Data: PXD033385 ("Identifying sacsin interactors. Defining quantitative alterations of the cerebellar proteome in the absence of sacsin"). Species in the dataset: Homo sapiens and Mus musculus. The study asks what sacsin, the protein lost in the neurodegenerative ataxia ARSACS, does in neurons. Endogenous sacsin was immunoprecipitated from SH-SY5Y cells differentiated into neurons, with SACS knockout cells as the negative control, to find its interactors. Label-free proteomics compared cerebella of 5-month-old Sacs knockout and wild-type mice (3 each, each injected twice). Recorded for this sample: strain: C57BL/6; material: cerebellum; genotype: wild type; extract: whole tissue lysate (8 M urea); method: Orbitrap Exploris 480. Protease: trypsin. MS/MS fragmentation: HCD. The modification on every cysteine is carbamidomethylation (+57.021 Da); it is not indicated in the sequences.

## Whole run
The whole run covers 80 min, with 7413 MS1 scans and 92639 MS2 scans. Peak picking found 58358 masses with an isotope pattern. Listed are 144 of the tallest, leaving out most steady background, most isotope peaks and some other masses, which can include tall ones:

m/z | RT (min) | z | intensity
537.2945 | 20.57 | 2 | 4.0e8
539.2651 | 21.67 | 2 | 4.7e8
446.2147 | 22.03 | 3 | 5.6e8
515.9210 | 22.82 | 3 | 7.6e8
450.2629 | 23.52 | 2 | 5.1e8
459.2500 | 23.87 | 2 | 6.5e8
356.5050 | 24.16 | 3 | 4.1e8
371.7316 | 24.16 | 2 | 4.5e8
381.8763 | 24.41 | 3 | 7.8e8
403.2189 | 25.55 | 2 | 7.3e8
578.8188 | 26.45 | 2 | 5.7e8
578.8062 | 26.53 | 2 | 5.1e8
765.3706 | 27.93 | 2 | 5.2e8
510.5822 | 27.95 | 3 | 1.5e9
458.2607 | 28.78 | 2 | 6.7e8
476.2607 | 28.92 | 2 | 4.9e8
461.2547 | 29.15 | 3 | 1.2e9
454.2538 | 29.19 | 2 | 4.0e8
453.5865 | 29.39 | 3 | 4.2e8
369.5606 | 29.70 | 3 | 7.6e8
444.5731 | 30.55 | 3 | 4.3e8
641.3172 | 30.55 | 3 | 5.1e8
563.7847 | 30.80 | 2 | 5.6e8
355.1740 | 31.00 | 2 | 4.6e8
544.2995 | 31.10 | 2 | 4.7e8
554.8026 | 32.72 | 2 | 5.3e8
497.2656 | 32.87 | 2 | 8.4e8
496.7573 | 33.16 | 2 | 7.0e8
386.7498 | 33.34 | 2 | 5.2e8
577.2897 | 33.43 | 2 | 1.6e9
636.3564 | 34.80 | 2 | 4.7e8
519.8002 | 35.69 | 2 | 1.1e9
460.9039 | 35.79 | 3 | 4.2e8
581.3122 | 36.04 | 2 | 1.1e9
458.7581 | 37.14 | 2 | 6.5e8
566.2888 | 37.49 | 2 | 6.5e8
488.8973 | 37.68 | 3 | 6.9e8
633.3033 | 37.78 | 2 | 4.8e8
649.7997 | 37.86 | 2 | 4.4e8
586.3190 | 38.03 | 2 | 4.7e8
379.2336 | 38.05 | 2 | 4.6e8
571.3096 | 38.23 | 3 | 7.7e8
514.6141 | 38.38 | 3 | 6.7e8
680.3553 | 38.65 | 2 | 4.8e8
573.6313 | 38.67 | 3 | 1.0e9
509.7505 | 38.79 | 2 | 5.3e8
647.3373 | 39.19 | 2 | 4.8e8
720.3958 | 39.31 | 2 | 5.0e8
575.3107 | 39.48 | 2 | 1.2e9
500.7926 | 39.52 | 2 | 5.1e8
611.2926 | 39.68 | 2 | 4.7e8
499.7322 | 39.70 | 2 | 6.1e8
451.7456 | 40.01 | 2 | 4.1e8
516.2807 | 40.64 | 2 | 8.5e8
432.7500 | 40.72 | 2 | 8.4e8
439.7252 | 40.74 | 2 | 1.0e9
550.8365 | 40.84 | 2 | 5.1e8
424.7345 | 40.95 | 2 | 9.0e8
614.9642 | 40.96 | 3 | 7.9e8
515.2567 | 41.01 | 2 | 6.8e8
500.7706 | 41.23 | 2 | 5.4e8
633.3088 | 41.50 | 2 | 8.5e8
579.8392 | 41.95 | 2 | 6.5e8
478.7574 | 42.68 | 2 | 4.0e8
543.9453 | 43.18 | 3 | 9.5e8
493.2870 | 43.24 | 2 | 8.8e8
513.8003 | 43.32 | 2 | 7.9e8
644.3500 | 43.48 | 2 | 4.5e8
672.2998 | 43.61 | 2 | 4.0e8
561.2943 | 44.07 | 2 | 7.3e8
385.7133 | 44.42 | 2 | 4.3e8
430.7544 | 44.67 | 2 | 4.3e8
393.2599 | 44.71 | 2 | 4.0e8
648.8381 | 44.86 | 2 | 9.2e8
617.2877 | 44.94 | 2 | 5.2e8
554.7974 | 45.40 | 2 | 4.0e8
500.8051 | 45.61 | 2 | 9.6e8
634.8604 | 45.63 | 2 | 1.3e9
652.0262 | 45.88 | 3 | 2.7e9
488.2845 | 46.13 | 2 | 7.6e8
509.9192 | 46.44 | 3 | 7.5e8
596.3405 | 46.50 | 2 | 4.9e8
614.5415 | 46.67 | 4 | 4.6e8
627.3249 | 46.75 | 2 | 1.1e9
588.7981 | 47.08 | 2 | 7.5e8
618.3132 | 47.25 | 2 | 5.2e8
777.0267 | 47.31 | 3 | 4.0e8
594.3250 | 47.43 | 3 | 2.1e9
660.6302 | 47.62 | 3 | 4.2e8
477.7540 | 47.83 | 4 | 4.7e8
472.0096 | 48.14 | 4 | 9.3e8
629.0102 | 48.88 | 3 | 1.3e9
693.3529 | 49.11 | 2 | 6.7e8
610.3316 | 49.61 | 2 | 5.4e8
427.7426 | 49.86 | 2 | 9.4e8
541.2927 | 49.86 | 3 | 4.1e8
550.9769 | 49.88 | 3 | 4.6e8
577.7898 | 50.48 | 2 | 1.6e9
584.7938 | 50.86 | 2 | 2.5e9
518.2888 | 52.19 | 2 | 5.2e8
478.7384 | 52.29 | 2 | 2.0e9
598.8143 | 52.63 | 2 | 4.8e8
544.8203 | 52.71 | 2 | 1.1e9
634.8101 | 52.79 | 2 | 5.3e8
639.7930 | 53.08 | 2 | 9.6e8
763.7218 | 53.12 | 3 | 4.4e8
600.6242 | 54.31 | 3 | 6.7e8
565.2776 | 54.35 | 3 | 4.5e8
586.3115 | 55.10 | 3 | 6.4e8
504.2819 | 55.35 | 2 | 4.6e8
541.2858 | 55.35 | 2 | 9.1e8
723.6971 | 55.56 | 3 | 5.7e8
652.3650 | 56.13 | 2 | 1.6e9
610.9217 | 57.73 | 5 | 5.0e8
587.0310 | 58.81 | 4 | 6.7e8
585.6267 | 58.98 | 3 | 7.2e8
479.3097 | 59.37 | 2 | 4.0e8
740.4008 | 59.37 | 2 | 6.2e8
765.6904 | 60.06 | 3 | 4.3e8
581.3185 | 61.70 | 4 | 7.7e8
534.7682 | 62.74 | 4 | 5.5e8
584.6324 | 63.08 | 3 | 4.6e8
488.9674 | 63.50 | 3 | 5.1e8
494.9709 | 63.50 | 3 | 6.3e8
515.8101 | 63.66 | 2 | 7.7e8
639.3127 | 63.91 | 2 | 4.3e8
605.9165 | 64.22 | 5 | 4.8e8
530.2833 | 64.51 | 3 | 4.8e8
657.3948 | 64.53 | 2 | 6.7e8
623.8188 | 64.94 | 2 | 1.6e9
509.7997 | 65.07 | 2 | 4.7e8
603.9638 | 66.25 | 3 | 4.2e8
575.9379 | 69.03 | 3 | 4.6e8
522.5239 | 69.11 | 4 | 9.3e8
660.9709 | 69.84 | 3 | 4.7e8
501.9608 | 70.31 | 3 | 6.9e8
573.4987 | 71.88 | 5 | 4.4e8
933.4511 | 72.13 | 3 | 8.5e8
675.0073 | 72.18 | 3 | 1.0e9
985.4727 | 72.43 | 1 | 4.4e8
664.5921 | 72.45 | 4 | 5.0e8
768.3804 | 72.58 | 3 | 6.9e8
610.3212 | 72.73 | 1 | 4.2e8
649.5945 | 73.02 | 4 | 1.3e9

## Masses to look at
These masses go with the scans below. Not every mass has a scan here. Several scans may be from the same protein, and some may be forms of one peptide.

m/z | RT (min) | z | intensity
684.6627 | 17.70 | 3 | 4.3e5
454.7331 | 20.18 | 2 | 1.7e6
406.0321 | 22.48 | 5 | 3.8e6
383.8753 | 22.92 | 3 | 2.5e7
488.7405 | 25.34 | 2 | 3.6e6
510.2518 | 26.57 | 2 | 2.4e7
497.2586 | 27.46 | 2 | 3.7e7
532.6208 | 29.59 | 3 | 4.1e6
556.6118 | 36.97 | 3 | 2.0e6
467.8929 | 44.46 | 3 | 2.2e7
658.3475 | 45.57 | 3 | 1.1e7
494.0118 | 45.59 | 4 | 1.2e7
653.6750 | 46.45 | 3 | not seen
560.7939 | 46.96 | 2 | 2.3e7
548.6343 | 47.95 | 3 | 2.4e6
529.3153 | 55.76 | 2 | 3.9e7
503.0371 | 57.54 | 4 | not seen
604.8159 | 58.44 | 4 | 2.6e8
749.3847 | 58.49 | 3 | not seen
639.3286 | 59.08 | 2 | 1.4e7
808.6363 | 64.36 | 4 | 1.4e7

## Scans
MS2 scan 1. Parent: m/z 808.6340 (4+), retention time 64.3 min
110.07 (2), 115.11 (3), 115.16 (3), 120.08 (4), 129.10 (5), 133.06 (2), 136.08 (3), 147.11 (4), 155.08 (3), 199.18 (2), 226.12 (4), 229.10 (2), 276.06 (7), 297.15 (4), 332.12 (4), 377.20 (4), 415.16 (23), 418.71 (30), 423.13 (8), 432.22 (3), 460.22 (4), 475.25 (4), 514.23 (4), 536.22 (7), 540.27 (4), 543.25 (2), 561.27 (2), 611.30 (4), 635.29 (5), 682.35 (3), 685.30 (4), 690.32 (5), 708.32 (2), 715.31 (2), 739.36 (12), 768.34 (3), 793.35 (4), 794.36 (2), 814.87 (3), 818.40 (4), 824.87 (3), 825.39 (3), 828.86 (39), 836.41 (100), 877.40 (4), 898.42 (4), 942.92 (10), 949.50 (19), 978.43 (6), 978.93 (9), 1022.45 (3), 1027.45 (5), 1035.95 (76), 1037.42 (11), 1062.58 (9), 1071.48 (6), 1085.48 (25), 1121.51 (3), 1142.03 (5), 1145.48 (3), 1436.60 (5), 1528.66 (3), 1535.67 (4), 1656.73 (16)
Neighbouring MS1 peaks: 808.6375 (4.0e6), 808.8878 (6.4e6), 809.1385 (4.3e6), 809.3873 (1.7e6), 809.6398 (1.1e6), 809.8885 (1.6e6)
Ion assignments: y1 +K 147.11; y3 +TE 377.20; y4 +Y 540.27; y5 +A 611.30; y6 +A 682.35; y7 +G 739.36; y8 +P 836.41; y8²⁺ 418.71; y9 +L 949.50; y9²⁺ 475.25; y10 +I 1062.58; b2 +DC 276.06; b3 +F 423.13; b4 +I 536.22; b5 +V 635.29; b12²⁺ 715.31; b13 +V 1528.66; b14²⁺ +G 793.35; b15 +A 1656.73; b15²⁺ 828.86; b16²⁺ +P 877.40; b17²⁺ +M 942.92; b18²⁺ +A 978.43; b19²⁺ +D 1035.95; b20²⁺ +V 1085.48; b21²⁺ +I 1142.03; y1-H2O 129.10; y5-H2O²⁺ 297.15; y8-H2O 818.40; b19-NH3²⁺ 1027.45; int PG 155.08; int GAP 226.12; int PMAD 415.16; int PGAAY 460.22; int PMADV 514.23; int PGAAYT 561.27; imm(H) 110.07; imm(F) 120.08; imm(Y) 136.08; b18²⁺ isotope 978.93
Top candidate: DCFIVYQGHHGDVGAPMADVILPGAAYTEK
Certainty: almost certain
Protein: NADH-ubiquinone oxidoreductase 75 kDa subunit, mitochondrial (Ndufs1, Q91VD9)

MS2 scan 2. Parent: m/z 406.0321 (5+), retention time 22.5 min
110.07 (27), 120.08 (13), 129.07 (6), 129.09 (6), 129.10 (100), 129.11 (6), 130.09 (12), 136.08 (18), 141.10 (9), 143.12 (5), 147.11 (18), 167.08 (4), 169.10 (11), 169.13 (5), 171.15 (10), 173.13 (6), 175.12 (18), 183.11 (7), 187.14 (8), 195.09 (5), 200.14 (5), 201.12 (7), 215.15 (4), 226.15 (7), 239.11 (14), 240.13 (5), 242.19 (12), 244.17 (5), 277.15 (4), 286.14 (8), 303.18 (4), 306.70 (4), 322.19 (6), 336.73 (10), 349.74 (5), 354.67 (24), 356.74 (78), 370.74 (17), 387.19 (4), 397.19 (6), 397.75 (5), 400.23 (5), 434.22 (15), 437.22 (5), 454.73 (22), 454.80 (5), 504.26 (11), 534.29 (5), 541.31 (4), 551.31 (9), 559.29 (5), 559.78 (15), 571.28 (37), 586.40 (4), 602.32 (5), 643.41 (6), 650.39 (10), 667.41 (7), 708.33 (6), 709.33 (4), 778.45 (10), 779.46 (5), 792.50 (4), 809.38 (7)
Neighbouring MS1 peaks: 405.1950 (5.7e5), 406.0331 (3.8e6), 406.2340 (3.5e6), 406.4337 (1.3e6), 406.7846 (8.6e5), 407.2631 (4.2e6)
Ion assignments: y1 +R 175.12; y2 +Q 303.18; y3 +M 434.22; y4 +H 571.28; y4²⁺ 286.14; y5 +H 708.33; y5²⁺ 354.67; y6 +T 809.38; y7²⁺ +V 454.73; y8²⁺ +V 504.26; b2 +IK 242.19; b7 792.50; y9-H2O²⁺ 559.29; y9-NH3²⁺ 559.78; int PKPVEV 650.39; imm(H) 110.07; imm(R) 129.11
Top candidate: IKPKPVEVQVVTHHMQR
Certainty: almost certain
Protein: Actin-related protein 3B (Actr3b, Q641P0)

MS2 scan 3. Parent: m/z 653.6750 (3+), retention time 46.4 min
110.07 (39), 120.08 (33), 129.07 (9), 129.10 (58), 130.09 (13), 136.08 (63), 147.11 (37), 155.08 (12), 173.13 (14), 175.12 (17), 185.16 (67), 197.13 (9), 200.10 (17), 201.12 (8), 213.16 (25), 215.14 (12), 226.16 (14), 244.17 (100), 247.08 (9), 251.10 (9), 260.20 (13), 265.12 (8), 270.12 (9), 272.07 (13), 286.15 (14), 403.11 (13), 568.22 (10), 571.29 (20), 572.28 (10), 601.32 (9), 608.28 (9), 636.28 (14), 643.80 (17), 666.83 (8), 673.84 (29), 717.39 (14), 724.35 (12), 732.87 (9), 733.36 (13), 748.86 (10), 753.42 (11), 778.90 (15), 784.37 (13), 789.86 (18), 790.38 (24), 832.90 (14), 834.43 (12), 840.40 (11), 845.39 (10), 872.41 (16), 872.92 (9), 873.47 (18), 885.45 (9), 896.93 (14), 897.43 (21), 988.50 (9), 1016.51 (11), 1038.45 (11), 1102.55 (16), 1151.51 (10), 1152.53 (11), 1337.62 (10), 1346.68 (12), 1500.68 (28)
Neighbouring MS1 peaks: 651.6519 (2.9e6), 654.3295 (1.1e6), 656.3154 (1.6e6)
Ion assignments: y1 +K 147.11; y2 +P 244.17; y15²⁺ 872.41; b2 +LV 213.16; y1-H2O 129.10; y1-NH3 130.09; y2-H2O 226.16; a2 185.16; imm(H) 110.07; imm(F) 120.08; imm(Y) 136.08
Top candidate: LVYSVLDGEHHFTVDPK as its M+3 isotope
Certainty: less likely
Protein: Cadherin-22 (Cdh22, Q9WTP5), if the peptide is right

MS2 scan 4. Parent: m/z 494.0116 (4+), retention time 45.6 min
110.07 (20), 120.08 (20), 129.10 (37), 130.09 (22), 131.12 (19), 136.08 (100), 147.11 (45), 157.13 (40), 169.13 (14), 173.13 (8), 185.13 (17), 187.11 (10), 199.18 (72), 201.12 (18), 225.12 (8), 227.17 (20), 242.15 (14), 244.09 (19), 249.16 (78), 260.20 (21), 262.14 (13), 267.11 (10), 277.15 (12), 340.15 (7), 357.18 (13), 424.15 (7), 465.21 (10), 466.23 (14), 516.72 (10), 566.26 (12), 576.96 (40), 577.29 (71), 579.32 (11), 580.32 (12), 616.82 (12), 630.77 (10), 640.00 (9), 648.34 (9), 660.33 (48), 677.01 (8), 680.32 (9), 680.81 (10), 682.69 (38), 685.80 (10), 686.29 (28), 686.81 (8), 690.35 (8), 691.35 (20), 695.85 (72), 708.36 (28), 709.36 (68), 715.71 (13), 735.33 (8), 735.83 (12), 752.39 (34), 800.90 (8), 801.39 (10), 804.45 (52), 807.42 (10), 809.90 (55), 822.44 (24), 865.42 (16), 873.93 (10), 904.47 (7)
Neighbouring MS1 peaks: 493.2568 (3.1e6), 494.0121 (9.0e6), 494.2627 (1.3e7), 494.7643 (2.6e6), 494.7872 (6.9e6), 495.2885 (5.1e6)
Ion assignments: y1 +K 147.11; y2 +L 260.20; y5 +CEV 648.34; y10²⁺ 616.82; y11²⁺ +S 660.33; y12²⁺ +A 695.85; y13²⁺ +I 752.39; y14²⁺ +D 809.90; y15²⁺ +Q 873.93; b2 +IL 227.17; y1-H2O 129.10; y1-NH3 130.09; y7-NH3 865.42; y14-H2O²⁺ 800.90; y14-NH3²⁺ 801.39; a2 199.18; int LQD 357.18; imm(H) 110.07; imm(F) 120.08
Top candidate: ILQDIASGRHSFCEVLK
Certainty: almost certain
Protein: NADH-ubiquinone oxidoreductase 75 kDa subunit, mitochondrial (Ndufs1, Q91VD9)

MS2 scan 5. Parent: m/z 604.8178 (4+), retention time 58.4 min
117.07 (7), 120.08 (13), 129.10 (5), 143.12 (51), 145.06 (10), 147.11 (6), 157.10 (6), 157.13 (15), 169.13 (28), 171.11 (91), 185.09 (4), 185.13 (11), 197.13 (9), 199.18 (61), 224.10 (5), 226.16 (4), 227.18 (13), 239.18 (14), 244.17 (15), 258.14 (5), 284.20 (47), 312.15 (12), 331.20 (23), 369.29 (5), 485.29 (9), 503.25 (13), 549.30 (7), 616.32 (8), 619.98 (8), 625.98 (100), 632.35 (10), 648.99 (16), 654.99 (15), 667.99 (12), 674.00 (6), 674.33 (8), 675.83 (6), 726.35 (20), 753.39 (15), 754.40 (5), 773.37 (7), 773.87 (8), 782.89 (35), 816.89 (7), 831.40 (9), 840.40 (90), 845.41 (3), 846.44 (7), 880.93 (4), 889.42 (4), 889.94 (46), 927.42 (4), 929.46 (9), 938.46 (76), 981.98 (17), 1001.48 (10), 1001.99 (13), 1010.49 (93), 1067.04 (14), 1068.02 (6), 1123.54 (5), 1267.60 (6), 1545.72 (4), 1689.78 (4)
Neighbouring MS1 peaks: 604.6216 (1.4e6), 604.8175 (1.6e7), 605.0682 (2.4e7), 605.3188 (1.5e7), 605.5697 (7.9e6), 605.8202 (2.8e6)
Ion assignments: y1 +K 147.11; y2 +P 244.17; y3 +S 331.20; y5 +GD 503.25; y6 +L 616.32; y7 +H 753.39; y11²⁺ 675.83; y12²⁺ +T 726.35; y13²⁺ +L 782.89; y14²⁺ +D 840.40; y15²⁺ +V 889.94; y16²⁺ +P 938.46; y16³⁺ 625.98; y17²⁺ +S 981.98; y17³⁺ 654.99; y18²⁺ +G 1010.49; y18³⁺ 674.00; y19²⁺ +I 1067.04; b2 +VA 171.11; b3 +L 284.20; y1-H2O 129.10; y2-H2O 226.16; y3-H2O²⁺ 157.10; y14-H2O²⁺ 831.40; y15-H2O²⁺ 880.93; y16-H2O²⁺ 929.46; y18-H2O²⁺ 1001.48; y18-NH3²⁺ 1001.99; a2 143.12; int GS-CO 117.07; int GS 145.06; int AL-CO 157.13; int PV-CO 169.13; int SP 185.09; int AL 185.13; int PV 197.13; int LI-CO 199.18; int LI 227.18; int IGS 258.14; int PVD 312.15; y18³⁺ isotope 674.33
Top candidate: VALIGSPVDLTYRYDHLGDSPK
Certainty: almost certain
Protein: NADH-ubiquinone oxidoreductase 75 kDa subunit, mitochondrial (Ndufs1, Q91VD9)

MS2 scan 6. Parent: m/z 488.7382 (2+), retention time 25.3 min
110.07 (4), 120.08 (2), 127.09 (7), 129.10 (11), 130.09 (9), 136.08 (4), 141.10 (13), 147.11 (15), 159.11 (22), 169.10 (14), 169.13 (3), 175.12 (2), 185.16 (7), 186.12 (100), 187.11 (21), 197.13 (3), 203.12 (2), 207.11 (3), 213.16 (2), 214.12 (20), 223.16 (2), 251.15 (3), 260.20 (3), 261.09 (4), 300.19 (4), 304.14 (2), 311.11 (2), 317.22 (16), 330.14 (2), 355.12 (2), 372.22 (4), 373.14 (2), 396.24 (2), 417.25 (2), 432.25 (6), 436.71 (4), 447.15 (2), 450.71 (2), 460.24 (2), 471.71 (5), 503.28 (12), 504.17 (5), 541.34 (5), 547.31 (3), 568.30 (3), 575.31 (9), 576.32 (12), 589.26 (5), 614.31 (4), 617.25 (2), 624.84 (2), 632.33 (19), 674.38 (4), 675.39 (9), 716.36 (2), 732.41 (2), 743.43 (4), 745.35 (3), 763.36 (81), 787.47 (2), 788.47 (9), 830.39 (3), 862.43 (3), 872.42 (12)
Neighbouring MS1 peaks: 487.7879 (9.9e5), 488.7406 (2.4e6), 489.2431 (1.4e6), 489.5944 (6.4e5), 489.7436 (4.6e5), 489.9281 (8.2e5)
Ion assignments: y1 +K 147.11; y2 +I 260.20; y3 +G 317.22; y4 +D 432.25; y5 +A 503.28; y6 +E 632.33; y7 +M 763.36; y8 +V 862.43; b2 +NV 214.12; y1-H2O 129.10; y1-NH3 130.09; y3-NH3 300.19; y6-H2O 614.31; y7-H2O 745.35; a2 186.12; int ME 261.09; int EADG 373.14; int MEAD 447.15
Top candidate: NVMEADGIK
Certainty: highly likely
Protein: Diacylglycerol kinase epsilon (Dgke, Q9R1C6)
Looks chimeric with: SVLVSAGNVK [z=2] - b2 187.11; y4 417.25; y6 575.31; y7 674.38; y8 787.47

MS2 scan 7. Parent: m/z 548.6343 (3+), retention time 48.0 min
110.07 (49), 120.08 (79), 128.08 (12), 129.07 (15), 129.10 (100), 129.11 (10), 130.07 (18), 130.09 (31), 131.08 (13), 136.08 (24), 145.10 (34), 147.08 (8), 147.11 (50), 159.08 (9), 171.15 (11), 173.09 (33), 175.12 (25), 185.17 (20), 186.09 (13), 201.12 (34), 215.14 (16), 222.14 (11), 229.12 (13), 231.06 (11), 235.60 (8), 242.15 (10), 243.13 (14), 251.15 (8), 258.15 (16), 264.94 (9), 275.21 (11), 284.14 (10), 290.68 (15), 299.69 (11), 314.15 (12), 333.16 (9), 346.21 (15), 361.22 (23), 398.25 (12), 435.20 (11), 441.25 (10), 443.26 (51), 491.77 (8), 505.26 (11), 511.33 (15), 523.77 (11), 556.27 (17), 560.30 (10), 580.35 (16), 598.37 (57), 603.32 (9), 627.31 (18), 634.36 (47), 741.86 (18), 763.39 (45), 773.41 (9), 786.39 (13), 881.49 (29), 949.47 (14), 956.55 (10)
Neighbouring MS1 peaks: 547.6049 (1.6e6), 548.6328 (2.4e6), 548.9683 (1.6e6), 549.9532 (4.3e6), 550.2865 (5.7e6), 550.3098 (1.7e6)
Ion assignments: y1 +R 175.12; y3 +VS 361.22; y6 +SSV 634.36; y7 +E 763.39; y8 +W 949.47; y9²⁺ +P 523.77; b3 +RLQ 398.25; b4 +L 511.33; b5 +S 598.37; b5²⁺ 299.69; b7 +PW 881.49; b7²⁺ 441.25; y4-NH3 443.26; y4-NH3²⁺ 222.14; b5-H2O 580.35; b5-H2O²⁺ 290.68; a1 129.11
Top candidate: RLQLSPWESSVVSR
Certainty: almost certain
Protein: Ensconsin (Map7, O88735)

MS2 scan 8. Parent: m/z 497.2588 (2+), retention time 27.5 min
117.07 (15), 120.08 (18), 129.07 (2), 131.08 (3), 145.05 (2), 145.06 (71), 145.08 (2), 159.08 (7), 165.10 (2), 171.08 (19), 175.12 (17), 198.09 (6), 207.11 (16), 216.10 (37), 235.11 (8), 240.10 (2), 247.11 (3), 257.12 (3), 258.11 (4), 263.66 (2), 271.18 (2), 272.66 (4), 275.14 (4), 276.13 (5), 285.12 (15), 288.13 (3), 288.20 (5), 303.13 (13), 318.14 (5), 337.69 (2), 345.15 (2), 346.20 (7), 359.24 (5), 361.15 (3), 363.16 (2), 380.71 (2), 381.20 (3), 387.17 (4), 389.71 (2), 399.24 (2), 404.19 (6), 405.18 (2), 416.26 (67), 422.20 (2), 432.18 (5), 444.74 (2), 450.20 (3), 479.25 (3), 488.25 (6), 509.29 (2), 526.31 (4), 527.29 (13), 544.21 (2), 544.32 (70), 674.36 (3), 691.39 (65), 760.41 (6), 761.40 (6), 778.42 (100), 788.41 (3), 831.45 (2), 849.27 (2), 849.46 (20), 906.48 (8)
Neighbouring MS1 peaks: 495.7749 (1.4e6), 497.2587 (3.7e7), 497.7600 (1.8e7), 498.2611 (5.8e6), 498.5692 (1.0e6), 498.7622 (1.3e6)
Ion assignments: y1 +R 175.12; y2 +L 288.20; y3 +A 359.24; y4 +G 416.26; y5 +Q 544.32; y5²⁺ 272.66; y6 +F 691.39; y6²⁺ 346.20; y7 +S 778.42; y7²⁺ 389.71; y8 +A 849.46; y9 +G 906.48; b2 +SG 145.06; b3 +A 216.10; b4 +S 303.13; b5 +F 450.20; y2-NH3 271.18; y4-NH3 399.24; y5-NH3 527.29; y6-NH3 674.36; y6-NH3²⁺ 337.69; y7-H2O 760.41; y7-NH3 761.40; y7-H2O²⁺ 380.71; y8-H2O 831.45; y9-H2O²⁺ 444.74; b3-H2O 198.09; b4-H2O 285.12; b5-H2O 432.18; a2 117.07; a4 275.14; a5 422.20; precursor-H2O²⁺ 488.25; int GA 129.07; int AS-CO 131.08; int AS 159.08; int SF-CO 207.11; int SF 235.11; int QGA 257.12; int FQ 276.13; int SFQ 363.16; int FQGA 404.19; imm(F) 120.08
Top candidate: SGASFQGALR
Certainty: almost certain
Protein: Calcium-transporting ATPase (Atp2b2, S4R1C4)

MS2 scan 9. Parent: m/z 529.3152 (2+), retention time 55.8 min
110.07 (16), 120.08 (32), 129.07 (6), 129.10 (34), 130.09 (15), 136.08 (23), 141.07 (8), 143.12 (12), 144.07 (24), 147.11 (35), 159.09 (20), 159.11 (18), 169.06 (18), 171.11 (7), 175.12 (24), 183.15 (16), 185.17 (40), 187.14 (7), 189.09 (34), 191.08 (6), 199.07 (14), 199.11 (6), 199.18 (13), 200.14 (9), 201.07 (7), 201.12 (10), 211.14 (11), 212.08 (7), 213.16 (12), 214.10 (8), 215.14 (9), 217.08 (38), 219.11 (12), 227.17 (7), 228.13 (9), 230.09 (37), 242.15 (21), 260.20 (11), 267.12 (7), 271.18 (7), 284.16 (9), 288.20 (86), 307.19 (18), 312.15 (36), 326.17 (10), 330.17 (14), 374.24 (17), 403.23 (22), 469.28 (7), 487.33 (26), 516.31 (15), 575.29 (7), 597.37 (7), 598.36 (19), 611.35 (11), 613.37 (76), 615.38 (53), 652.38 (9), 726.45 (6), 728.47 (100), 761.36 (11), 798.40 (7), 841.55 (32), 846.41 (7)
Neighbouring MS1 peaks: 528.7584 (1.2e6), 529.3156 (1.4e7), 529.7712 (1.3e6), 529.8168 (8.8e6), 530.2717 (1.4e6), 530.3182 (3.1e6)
Ion assignments: y1 +K 147.11; y2 +L 260.20; y3 +N 374.24; y4 +L 487.33; y5 +Q 615.38; y6 +L 728.47; y7 +I 841.55; b2 +DT 217.08; b3 +I 330.17; y1-H2O 129.10; y1-NH3 130.09; y5-NH3 598.36; b2-H2O 199.07; b3-H2O 312.15; a2 189.09; int LQLN 469.28
Top candidate: DTILQLNLK
Certainty: almost certain
Protein: Guanine nucleotide-binding protein G(q) subunit alpha (Gnaq, P21279) (or a close relative)

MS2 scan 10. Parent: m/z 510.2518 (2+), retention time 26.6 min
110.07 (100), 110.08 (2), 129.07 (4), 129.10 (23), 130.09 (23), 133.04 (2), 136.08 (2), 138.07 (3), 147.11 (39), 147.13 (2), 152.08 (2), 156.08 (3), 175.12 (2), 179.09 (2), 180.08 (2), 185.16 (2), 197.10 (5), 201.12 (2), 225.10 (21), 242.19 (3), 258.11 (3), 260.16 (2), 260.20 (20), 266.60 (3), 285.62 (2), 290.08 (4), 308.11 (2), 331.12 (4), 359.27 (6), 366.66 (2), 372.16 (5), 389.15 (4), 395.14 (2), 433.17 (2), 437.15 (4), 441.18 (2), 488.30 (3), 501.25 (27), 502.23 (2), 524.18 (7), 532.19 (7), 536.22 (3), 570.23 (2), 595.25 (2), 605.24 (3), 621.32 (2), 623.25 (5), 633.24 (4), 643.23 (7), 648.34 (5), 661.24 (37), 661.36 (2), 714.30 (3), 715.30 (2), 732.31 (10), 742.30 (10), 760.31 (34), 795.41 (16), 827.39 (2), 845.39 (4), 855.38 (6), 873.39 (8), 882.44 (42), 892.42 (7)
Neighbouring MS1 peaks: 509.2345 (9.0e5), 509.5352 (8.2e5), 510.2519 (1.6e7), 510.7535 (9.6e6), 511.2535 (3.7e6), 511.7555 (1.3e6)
Compared with scan 4, this peptide measures about 953.53 Da lighter. Shared peaks include scan 4's y1, y2 and y5.
Ion assignments: y1 +K 147.11; y2 +L 260.20; y3 +V 359.27; y4 +E 488.30; y5 +C 648.34; y6 +F 795.41; y7 +S 882.44; b2 +HS 225.10; b3 +F 372.16; b4 +C 532.19; b4²⁺ 266.60; b5 +E 661.24; b5²⁺ 331.12; b6 +V 760.31; b7 +L 873.39; y1-H2O 129.10; y1-NH3 130.09; y2-H2O 242.19; b5-H2O 643.23; b6-H2O 742.30; b7-H2O 855.38; a2 197.10; a6 732.31; a7 845.39; precursor-H2O²⁺ 501.25; int CE 290.08; int FC 308.11; int CEV 389.15; int SFC 395.14; int FCE 437.15; int CEVL 502.23; int SFCE 524.18; int FCEV 536.22; imm(H) 110.07; imm(C(cam)) 133.04
Top candidate: HSFCEVLK
Certainty: almost certain
Protein: NADH-ubiquinone oxidoreductase 75 kDa subunit, mitochondrial (Ndufs1, Q91VD9)

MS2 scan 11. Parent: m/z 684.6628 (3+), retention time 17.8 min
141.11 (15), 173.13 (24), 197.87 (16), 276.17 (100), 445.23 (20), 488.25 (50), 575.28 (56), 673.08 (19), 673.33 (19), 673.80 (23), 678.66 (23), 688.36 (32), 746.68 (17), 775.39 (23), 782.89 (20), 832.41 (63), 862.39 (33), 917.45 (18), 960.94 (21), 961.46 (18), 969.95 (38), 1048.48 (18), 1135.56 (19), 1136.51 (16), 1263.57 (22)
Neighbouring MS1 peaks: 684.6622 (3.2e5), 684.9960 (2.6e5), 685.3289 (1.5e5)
Ion assignments: y2 +TR 276.17; y4 +PD 488.25; y5 +S 575.28; y6 +L 688.36; y7 +S 775.39; y8 +G 832.41; y9 +E 961.46; y10 +S 1048.48; y13 +GAS 1263.57; y17²⁺ 862.39; y19²⁺ +SQ 969.95; b9 917.45; y19-H2O²⁺ 960.94; b14-H2O²⁺ 673.80; a2 173.13; precursor-H2O³⁺ 678.66
Top candidate: LSQSVHHGASSEGSLSPDTR
Certainty: almost certain
Protein: Actin-binding protein WASF3 (Wasf3, Q8VHI6)

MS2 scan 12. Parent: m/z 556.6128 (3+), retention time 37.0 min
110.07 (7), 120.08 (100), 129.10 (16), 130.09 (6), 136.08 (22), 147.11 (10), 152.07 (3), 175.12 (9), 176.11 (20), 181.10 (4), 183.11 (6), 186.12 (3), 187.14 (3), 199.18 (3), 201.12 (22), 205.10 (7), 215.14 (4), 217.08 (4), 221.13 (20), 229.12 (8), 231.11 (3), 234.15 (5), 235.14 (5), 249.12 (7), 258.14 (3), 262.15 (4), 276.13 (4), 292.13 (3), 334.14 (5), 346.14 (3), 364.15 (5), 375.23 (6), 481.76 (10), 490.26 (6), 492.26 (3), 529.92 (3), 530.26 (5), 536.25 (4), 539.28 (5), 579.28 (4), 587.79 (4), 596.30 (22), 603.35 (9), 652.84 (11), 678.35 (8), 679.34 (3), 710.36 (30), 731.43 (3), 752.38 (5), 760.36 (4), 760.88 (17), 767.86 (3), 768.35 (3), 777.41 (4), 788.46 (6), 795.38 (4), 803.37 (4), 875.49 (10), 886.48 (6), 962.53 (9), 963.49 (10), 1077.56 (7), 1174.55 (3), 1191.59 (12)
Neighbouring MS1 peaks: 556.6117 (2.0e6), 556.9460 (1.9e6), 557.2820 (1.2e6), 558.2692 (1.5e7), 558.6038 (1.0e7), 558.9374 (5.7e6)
Ion assignments: y1 +R 175.12; y2 +S 262.15; y3 +L 375.23; y4 +D 490.26; y5 +L 603.35; y6 +K 731.43; y7 +G 788.46; y8 +S 875.49; y9 +S 962.53; y9²⁺ 481.76; y10 +D 1077.56; y10²⁺ 539.28; y11 +N 1191.59; y11²⁺ 596.30; y12²⁺ +I 652.84; y13²⁺ +D 710.36; y14²⁺ +T 760.88; b2 +FT 249.12; b3 +D 364.15; y11-NH3 1174.55; y11-NH3²⁺ 587.79; b2-H2O 231.11; b3-H2O 346.14; a2 221.13; int LS-H2O 183.11; int GK 186.12; int LS 201.12; int TD 217.08; int DI 229.12; imm(F) 120.08
Top candidate: FTDINDSSGKLDLSR
Certainty: almost certain
Protein: WW domain-containing oxidoreductase (Wwox, Q91WL8)

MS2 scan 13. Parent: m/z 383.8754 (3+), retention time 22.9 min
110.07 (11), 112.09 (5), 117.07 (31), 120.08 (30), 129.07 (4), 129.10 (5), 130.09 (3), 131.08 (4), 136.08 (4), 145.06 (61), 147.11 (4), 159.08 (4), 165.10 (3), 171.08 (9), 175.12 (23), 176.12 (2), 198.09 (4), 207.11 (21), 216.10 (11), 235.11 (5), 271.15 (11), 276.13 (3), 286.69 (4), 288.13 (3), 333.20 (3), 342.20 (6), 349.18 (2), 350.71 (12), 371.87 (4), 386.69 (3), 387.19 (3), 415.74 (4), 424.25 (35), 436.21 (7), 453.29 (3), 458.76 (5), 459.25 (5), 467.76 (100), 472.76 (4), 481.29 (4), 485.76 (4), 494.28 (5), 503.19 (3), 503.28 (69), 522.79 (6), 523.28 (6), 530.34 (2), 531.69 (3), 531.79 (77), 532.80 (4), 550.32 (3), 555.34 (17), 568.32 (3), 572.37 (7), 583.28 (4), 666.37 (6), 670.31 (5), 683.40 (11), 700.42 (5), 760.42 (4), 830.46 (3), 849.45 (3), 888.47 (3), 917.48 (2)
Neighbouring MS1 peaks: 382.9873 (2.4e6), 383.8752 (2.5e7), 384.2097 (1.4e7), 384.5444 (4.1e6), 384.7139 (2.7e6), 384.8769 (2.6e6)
Compared with scan 8, this peptide measures about 156.10 Da heavier. The peaks in common include that scan's b2, b3 and y1. Shifted by that mass, divided by the ion's charge: that scan's y4 to 572.37 (y5 here), y5 to 700.42 (y6 here), y5²⁺ to 350.71 (y6²⁺ here), y6²⁺ to 424.25 (y7²⁺ here), y7²⁺ to 467.76 (y8²⁺ here).
Ion assignments: y1 +R 175.12; y5 572.37; y5²⁺ 286.69; y6 +Q 700.42; y6²⁺ 350.71; y7²⁺ +F 424.25; y8²⁺ +S 467.76; y9²⁺ +A 503.28; y10²⁺ +G 531.79; b2 +SG 145.06; b3 +A 216.10; y5-NH3 555.34; y6-NH3 683.40; y6-NH3²⁺ 342.20; y7-NH3 830.46; y7-NH3²⁺ 415.74; y8-H2O²⁺ 458.76; y8-NH3²⁺ 459.25; y9-H2O²⁺ 494.28; y10-H2O²⁺ 522.79; y10-NH3²⁺ 523.28; b3-H2O 198.09; a2 117.07; int GA 129.07; int AS-CO 131.08; int AS 159.08; int SF-CO 207.11; int SF 235.11; int FQ 276.13; imm(R-NH3) 112.09; imm(F) 120.08
Top candidate: SGASFQGALRR
Certainty: almost certain
Protein: Calcium-transporting ATPase (Atp2b2, S4R1C4)

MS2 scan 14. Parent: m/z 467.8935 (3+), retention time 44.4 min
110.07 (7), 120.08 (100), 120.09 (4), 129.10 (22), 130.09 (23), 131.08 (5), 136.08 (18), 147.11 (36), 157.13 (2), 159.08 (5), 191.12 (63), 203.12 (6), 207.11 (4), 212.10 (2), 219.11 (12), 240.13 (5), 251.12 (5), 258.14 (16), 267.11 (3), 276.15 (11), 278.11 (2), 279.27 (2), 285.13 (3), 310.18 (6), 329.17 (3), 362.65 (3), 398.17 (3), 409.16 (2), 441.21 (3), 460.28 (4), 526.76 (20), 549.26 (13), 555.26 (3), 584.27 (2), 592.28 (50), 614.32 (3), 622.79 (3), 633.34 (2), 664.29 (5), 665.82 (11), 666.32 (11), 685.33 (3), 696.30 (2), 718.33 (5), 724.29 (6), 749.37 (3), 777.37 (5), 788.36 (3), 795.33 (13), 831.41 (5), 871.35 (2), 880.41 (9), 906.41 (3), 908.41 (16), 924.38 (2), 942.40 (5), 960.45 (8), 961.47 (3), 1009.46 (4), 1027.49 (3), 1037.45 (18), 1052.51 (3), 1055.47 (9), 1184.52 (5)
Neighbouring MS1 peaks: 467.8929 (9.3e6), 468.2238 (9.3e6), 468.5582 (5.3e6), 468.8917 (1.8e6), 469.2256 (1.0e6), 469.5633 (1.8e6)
Ion assignments: y1 +K 147.11; y2 +E 276.15; y4 +AL 460.28; y8²⁺ 526.76; y9²⁺ +M 592.28; y10²⁺ +F 665.82; b2 +AF 219.11; b7 942.40; y1-H2O 129.10; y1-NH3 130.09; y2-H2O 258.14; b7-H2O 924.38; a2 191.12; imm(F) 120.08; y10²⁺ isotope 666.32
Top candidate: AFMCRFEALEK
Certainty: almost certain
Protein: Glutathione S-transferase Mu 5 (Gstm5, P48774) (or a close relative)

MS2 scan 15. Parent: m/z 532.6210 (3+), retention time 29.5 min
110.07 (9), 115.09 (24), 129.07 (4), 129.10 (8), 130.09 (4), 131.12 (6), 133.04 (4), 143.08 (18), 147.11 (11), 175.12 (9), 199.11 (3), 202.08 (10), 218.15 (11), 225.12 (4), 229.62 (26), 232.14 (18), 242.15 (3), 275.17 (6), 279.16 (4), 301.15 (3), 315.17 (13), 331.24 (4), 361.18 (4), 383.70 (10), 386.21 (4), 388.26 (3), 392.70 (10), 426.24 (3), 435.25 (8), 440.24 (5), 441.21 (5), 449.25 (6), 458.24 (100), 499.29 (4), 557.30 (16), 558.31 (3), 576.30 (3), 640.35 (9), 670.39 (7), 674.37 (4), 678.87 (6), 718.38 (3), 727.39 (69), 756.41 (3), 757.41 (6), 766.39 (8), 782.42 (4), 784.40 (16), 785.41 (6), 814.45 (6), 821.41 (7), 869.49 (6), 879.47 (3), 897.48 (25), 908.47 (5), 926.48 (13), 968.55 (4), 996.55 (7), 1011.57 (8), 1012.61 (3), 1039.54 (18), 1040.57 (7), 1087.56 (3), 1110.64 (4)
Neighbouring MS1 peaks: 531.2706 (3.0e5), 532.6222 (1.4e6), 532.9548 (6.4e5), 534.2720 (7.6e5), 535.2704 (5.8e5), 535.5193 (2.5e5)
Ion assignments: y1 +R 175.12; y2 +G 232.14; y3 +E 361.18; y4 +P 458.24; y4²⁺ 229.62; y5 +V 557.30; y5²⁺ 279.16; y6 +L 670.39; y7 +S 757.41; y8 +G 814.45; y13²⁺ 678.87; y14²⁺ +P 727.39; b2 +AA 143.08; b8 782.42; b10 +GS 926.48; b11 +L 1039.54; y4-NH3 441.21; y14-H2O²⁺ 718.38; b10-H2O 908.47; a2 115.09
Top candidate: AAPLRTGN[+0.9840]GSLVPEGR
Certainty: highly likely
Protein: calcium/calmodulin-dependent protein kinase (Camk2g, A0A2I3BQP6)

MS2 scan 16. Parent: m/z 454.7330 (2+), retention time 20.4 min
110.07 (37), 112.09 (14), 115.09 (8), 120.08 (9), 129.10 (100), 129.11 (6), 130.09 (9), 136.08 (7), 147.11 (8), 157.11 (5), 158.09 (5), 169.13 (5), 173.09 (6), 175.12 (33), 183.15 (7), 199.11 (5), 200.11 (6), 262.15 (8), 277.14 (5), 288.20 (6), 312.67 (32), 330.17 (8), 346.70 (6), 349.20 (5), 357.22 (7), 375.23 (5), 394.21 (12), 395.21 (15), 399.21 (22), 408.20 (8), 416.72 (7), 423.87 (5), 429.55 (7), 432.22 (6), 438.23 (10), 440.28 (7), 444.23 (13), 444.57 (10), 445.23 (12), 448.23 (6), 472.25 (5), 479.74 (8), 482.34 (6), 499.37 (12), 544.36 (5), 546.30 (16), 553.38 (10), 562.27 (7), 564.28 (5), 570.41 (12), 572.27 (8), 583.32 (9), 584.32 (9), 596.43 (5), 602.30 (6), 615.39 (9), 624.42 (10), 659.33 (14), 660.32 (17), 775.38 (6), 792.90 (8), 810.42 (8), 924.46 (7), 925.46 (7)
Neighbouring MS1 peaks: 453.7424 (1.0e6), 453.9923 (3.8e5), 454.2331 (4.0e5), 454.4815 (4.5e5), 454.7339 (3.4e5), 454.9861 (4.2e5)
Ion assignments: nothing assigned
Top candidate: unknown

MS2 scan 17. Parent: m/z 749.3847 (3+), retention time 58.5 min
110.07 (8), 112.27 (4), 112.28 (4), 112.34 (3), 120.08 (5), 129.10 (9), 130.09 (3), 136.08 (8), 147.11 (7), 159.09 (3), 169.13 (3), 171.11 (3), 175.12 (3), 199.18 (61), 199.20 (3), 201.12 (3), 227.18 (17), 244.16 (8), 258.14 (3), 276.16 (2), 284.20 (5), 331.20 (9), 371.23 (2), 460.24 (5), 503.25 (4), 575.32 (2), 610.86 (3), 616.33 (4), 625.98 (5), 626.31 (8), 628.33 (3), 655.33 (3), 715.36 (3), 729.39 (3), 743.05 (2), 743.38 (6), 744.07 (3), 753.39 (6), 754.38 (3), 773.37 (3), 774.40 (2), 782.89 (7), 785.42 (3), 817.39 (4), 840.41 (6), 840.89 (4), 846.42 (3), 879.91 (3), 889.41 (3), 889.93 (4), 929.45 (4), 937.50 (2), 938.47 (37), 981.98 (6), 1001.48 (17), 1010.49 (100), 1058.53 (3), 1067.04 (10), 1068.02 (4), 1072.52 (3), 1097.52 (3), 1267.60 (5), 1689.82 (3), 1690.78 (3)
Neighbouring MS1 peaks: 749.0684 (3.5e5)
Against scan 5, the neutral mass is about 170.11 Da lighter. Recurring here: scan 5's y6, y7, y13²⁺, y14²⁺, y16²⁺, y17²⁺, y18²⁺ and y19²⁺.
Ion assignments: y1 +K 147.11; y2 +P 244.16; y3 +S 331.20; y5 +GD 503.25; y6 +L 616.33; y7 +H 753.39; y13²⁺ 782.89; y14²⁺ +D 840.41; y16²⁺ +PV 938.47; y17²⁺ +S 981.98; y18²⁺ +G 1010.49; y19²⁺ +I 1067.04; b2 +LI 227.18; b3 +G 284.20; b4 +S 371.23; y1-H2O 129.10; y1-NH3 130.09; y16-H2O²⁺ 929.45; y18-H2O²⁺ 1001.48; y19-NH3²⁺ 1058.53; a2 199.18; precursor-H2O³⁺ 743.38; int IG 171.11; int IGS 258.14; imm(H) 110.07; imm(Y) 136.08
Top candidate: LIGSPVDLTYRYDHLGDSPK
Certainty: almost certain
Protein: NADH-ubiquinone oxidoreductase 75 kDa subunit, mitochondrial (Ndufs1, Q91VD9)

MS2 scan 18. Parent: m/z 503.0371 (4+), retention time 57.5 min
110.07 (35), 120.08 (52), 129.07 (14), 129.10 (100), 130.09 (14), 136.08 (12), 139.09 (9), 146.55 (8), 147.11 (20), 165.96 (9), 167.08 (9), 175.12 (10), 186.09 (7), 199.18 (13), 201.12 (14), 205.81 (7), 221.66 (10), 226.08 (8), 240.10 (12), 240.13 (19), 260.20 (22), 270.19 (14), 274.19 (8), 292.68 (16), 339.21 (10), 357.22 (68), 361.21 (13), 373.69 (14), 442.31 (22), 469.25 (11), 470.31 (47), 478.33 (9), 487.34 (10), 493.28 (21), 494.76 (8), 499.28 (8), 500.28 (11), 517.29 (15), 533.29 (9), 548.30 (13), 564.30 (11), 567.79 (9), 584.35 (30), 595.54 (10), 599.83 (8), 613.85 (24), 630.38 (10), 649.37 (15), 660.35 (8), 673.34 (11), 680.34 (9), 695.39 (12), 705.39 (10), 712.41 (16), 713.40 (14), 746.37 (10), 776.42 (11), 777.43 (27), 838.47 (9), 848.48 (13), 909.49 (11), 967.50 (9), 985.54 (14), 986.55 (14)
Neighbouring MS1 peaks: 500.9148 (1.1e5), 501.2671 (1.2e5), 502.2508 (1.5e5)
Ion assignments: y2 +KI 260.20; y4 +QE 517.29; y5 +I 630.38; y7 +AF 848.48; y8 +H 985.54; y8²⁺ 493.28; y10²⁺ +LQ 613.85; y11²⁺ +A 649.37; y12²⁺ +Q 713.40; b2 +RI 270.19; b3 +S 357.22; b4 +I 470.31; b5 +N 584.35; b5²⁺ 292.68; b6 +Q 712.41; y4-NH3 500.28; y9-H2O²⁺ 548.30; b3-H2O 339.21; b6-NH3 695.39; a4 442.31; int IS 201.12; int HAFI 469.25; imm(H) 110.07; imm(F) 120.08; y8 isotope 986.55
Top candidate: RISINQALQHAFIQEKI
Certainty: almost certain
Protein: Serine/threonine-protein kinase PRP4 homolog (Prp4k, Q61136)

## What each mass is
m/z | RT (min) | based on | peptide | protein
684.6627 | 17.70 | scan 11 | LSQSVHHGASSEGSLSPDTR | Wasf3
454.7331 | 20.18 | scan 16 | unknown | -
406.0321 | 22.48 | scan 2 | IKPKPVEVQVVTHHMQR | Actr3b
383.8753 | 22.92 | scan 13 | SGASFQGALRR | Atp2b2
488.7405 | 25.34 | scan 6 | NVMEADGIK | Dgke
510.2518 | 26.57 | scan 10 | HSFCEVLK | Ndufs1
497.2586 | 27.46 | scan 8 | SGASFQGALR | Atp2b2
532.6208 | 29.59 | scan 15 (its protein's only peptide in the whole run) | AAPLRTGN[+0.9840]GSLVPEGR | Camk2g (rests on one peptide)
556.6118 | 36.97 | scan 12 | FTDINDSSGKLDLSR | Wwox
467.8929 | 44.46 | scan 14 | AFMCRFEALEK | Gstm5 (or a close relative)
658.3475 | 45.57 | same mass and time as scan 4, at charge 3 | ILQDIASGRHSFCEVLK | Ndufs1
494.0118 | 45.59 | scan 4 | ILQDIASGRHSFCEVLK | Ndufs1
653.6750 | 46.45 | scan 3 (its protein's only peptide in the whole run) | LVYSVLDGEHHFTVDPK as its M+3 isotope (only a guess) | Cdh22, if the peptide is right (rests on one peptide)
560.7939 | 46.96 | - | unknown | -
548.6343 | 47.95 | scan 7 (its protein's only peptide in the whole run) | RLQLSPWESSVVSR | Map7 (rests on one peptide)
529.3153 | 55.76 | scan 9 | DTILQLNLK | Gnaq (or a close relative)
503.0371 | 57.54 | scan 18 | RISINQALQHAFIQEKI | Prp4k
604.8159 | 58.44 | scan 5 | VALIGSPVDLTYRYDHLGDSPK | Ndufs1
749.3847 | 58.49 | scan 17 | LIGSPVDLTYRYDHLGDSPK | Ndufs1
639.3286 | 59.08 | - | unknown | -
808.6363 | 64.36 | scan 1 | DCFIVYQGHHGDVGAPMADVILPGAAYTEK | Ndufs1

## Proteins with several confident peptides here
- Scans 1, 4, 5, 10 and 17: 5 peptides of NADH-ubiquinone oxidoreductase 75 kDa subunit, mitochondrial (Ndufs1, Q91VD9). These scans cover residues 429-467 and 563-592 of its 727 residues.
- Scans 8 and 13: 2 peptides of Calcium-transporting ATPase (Atp2b2, S4R1C4). These scans cover residues 1104-1114 of its 1154 residues.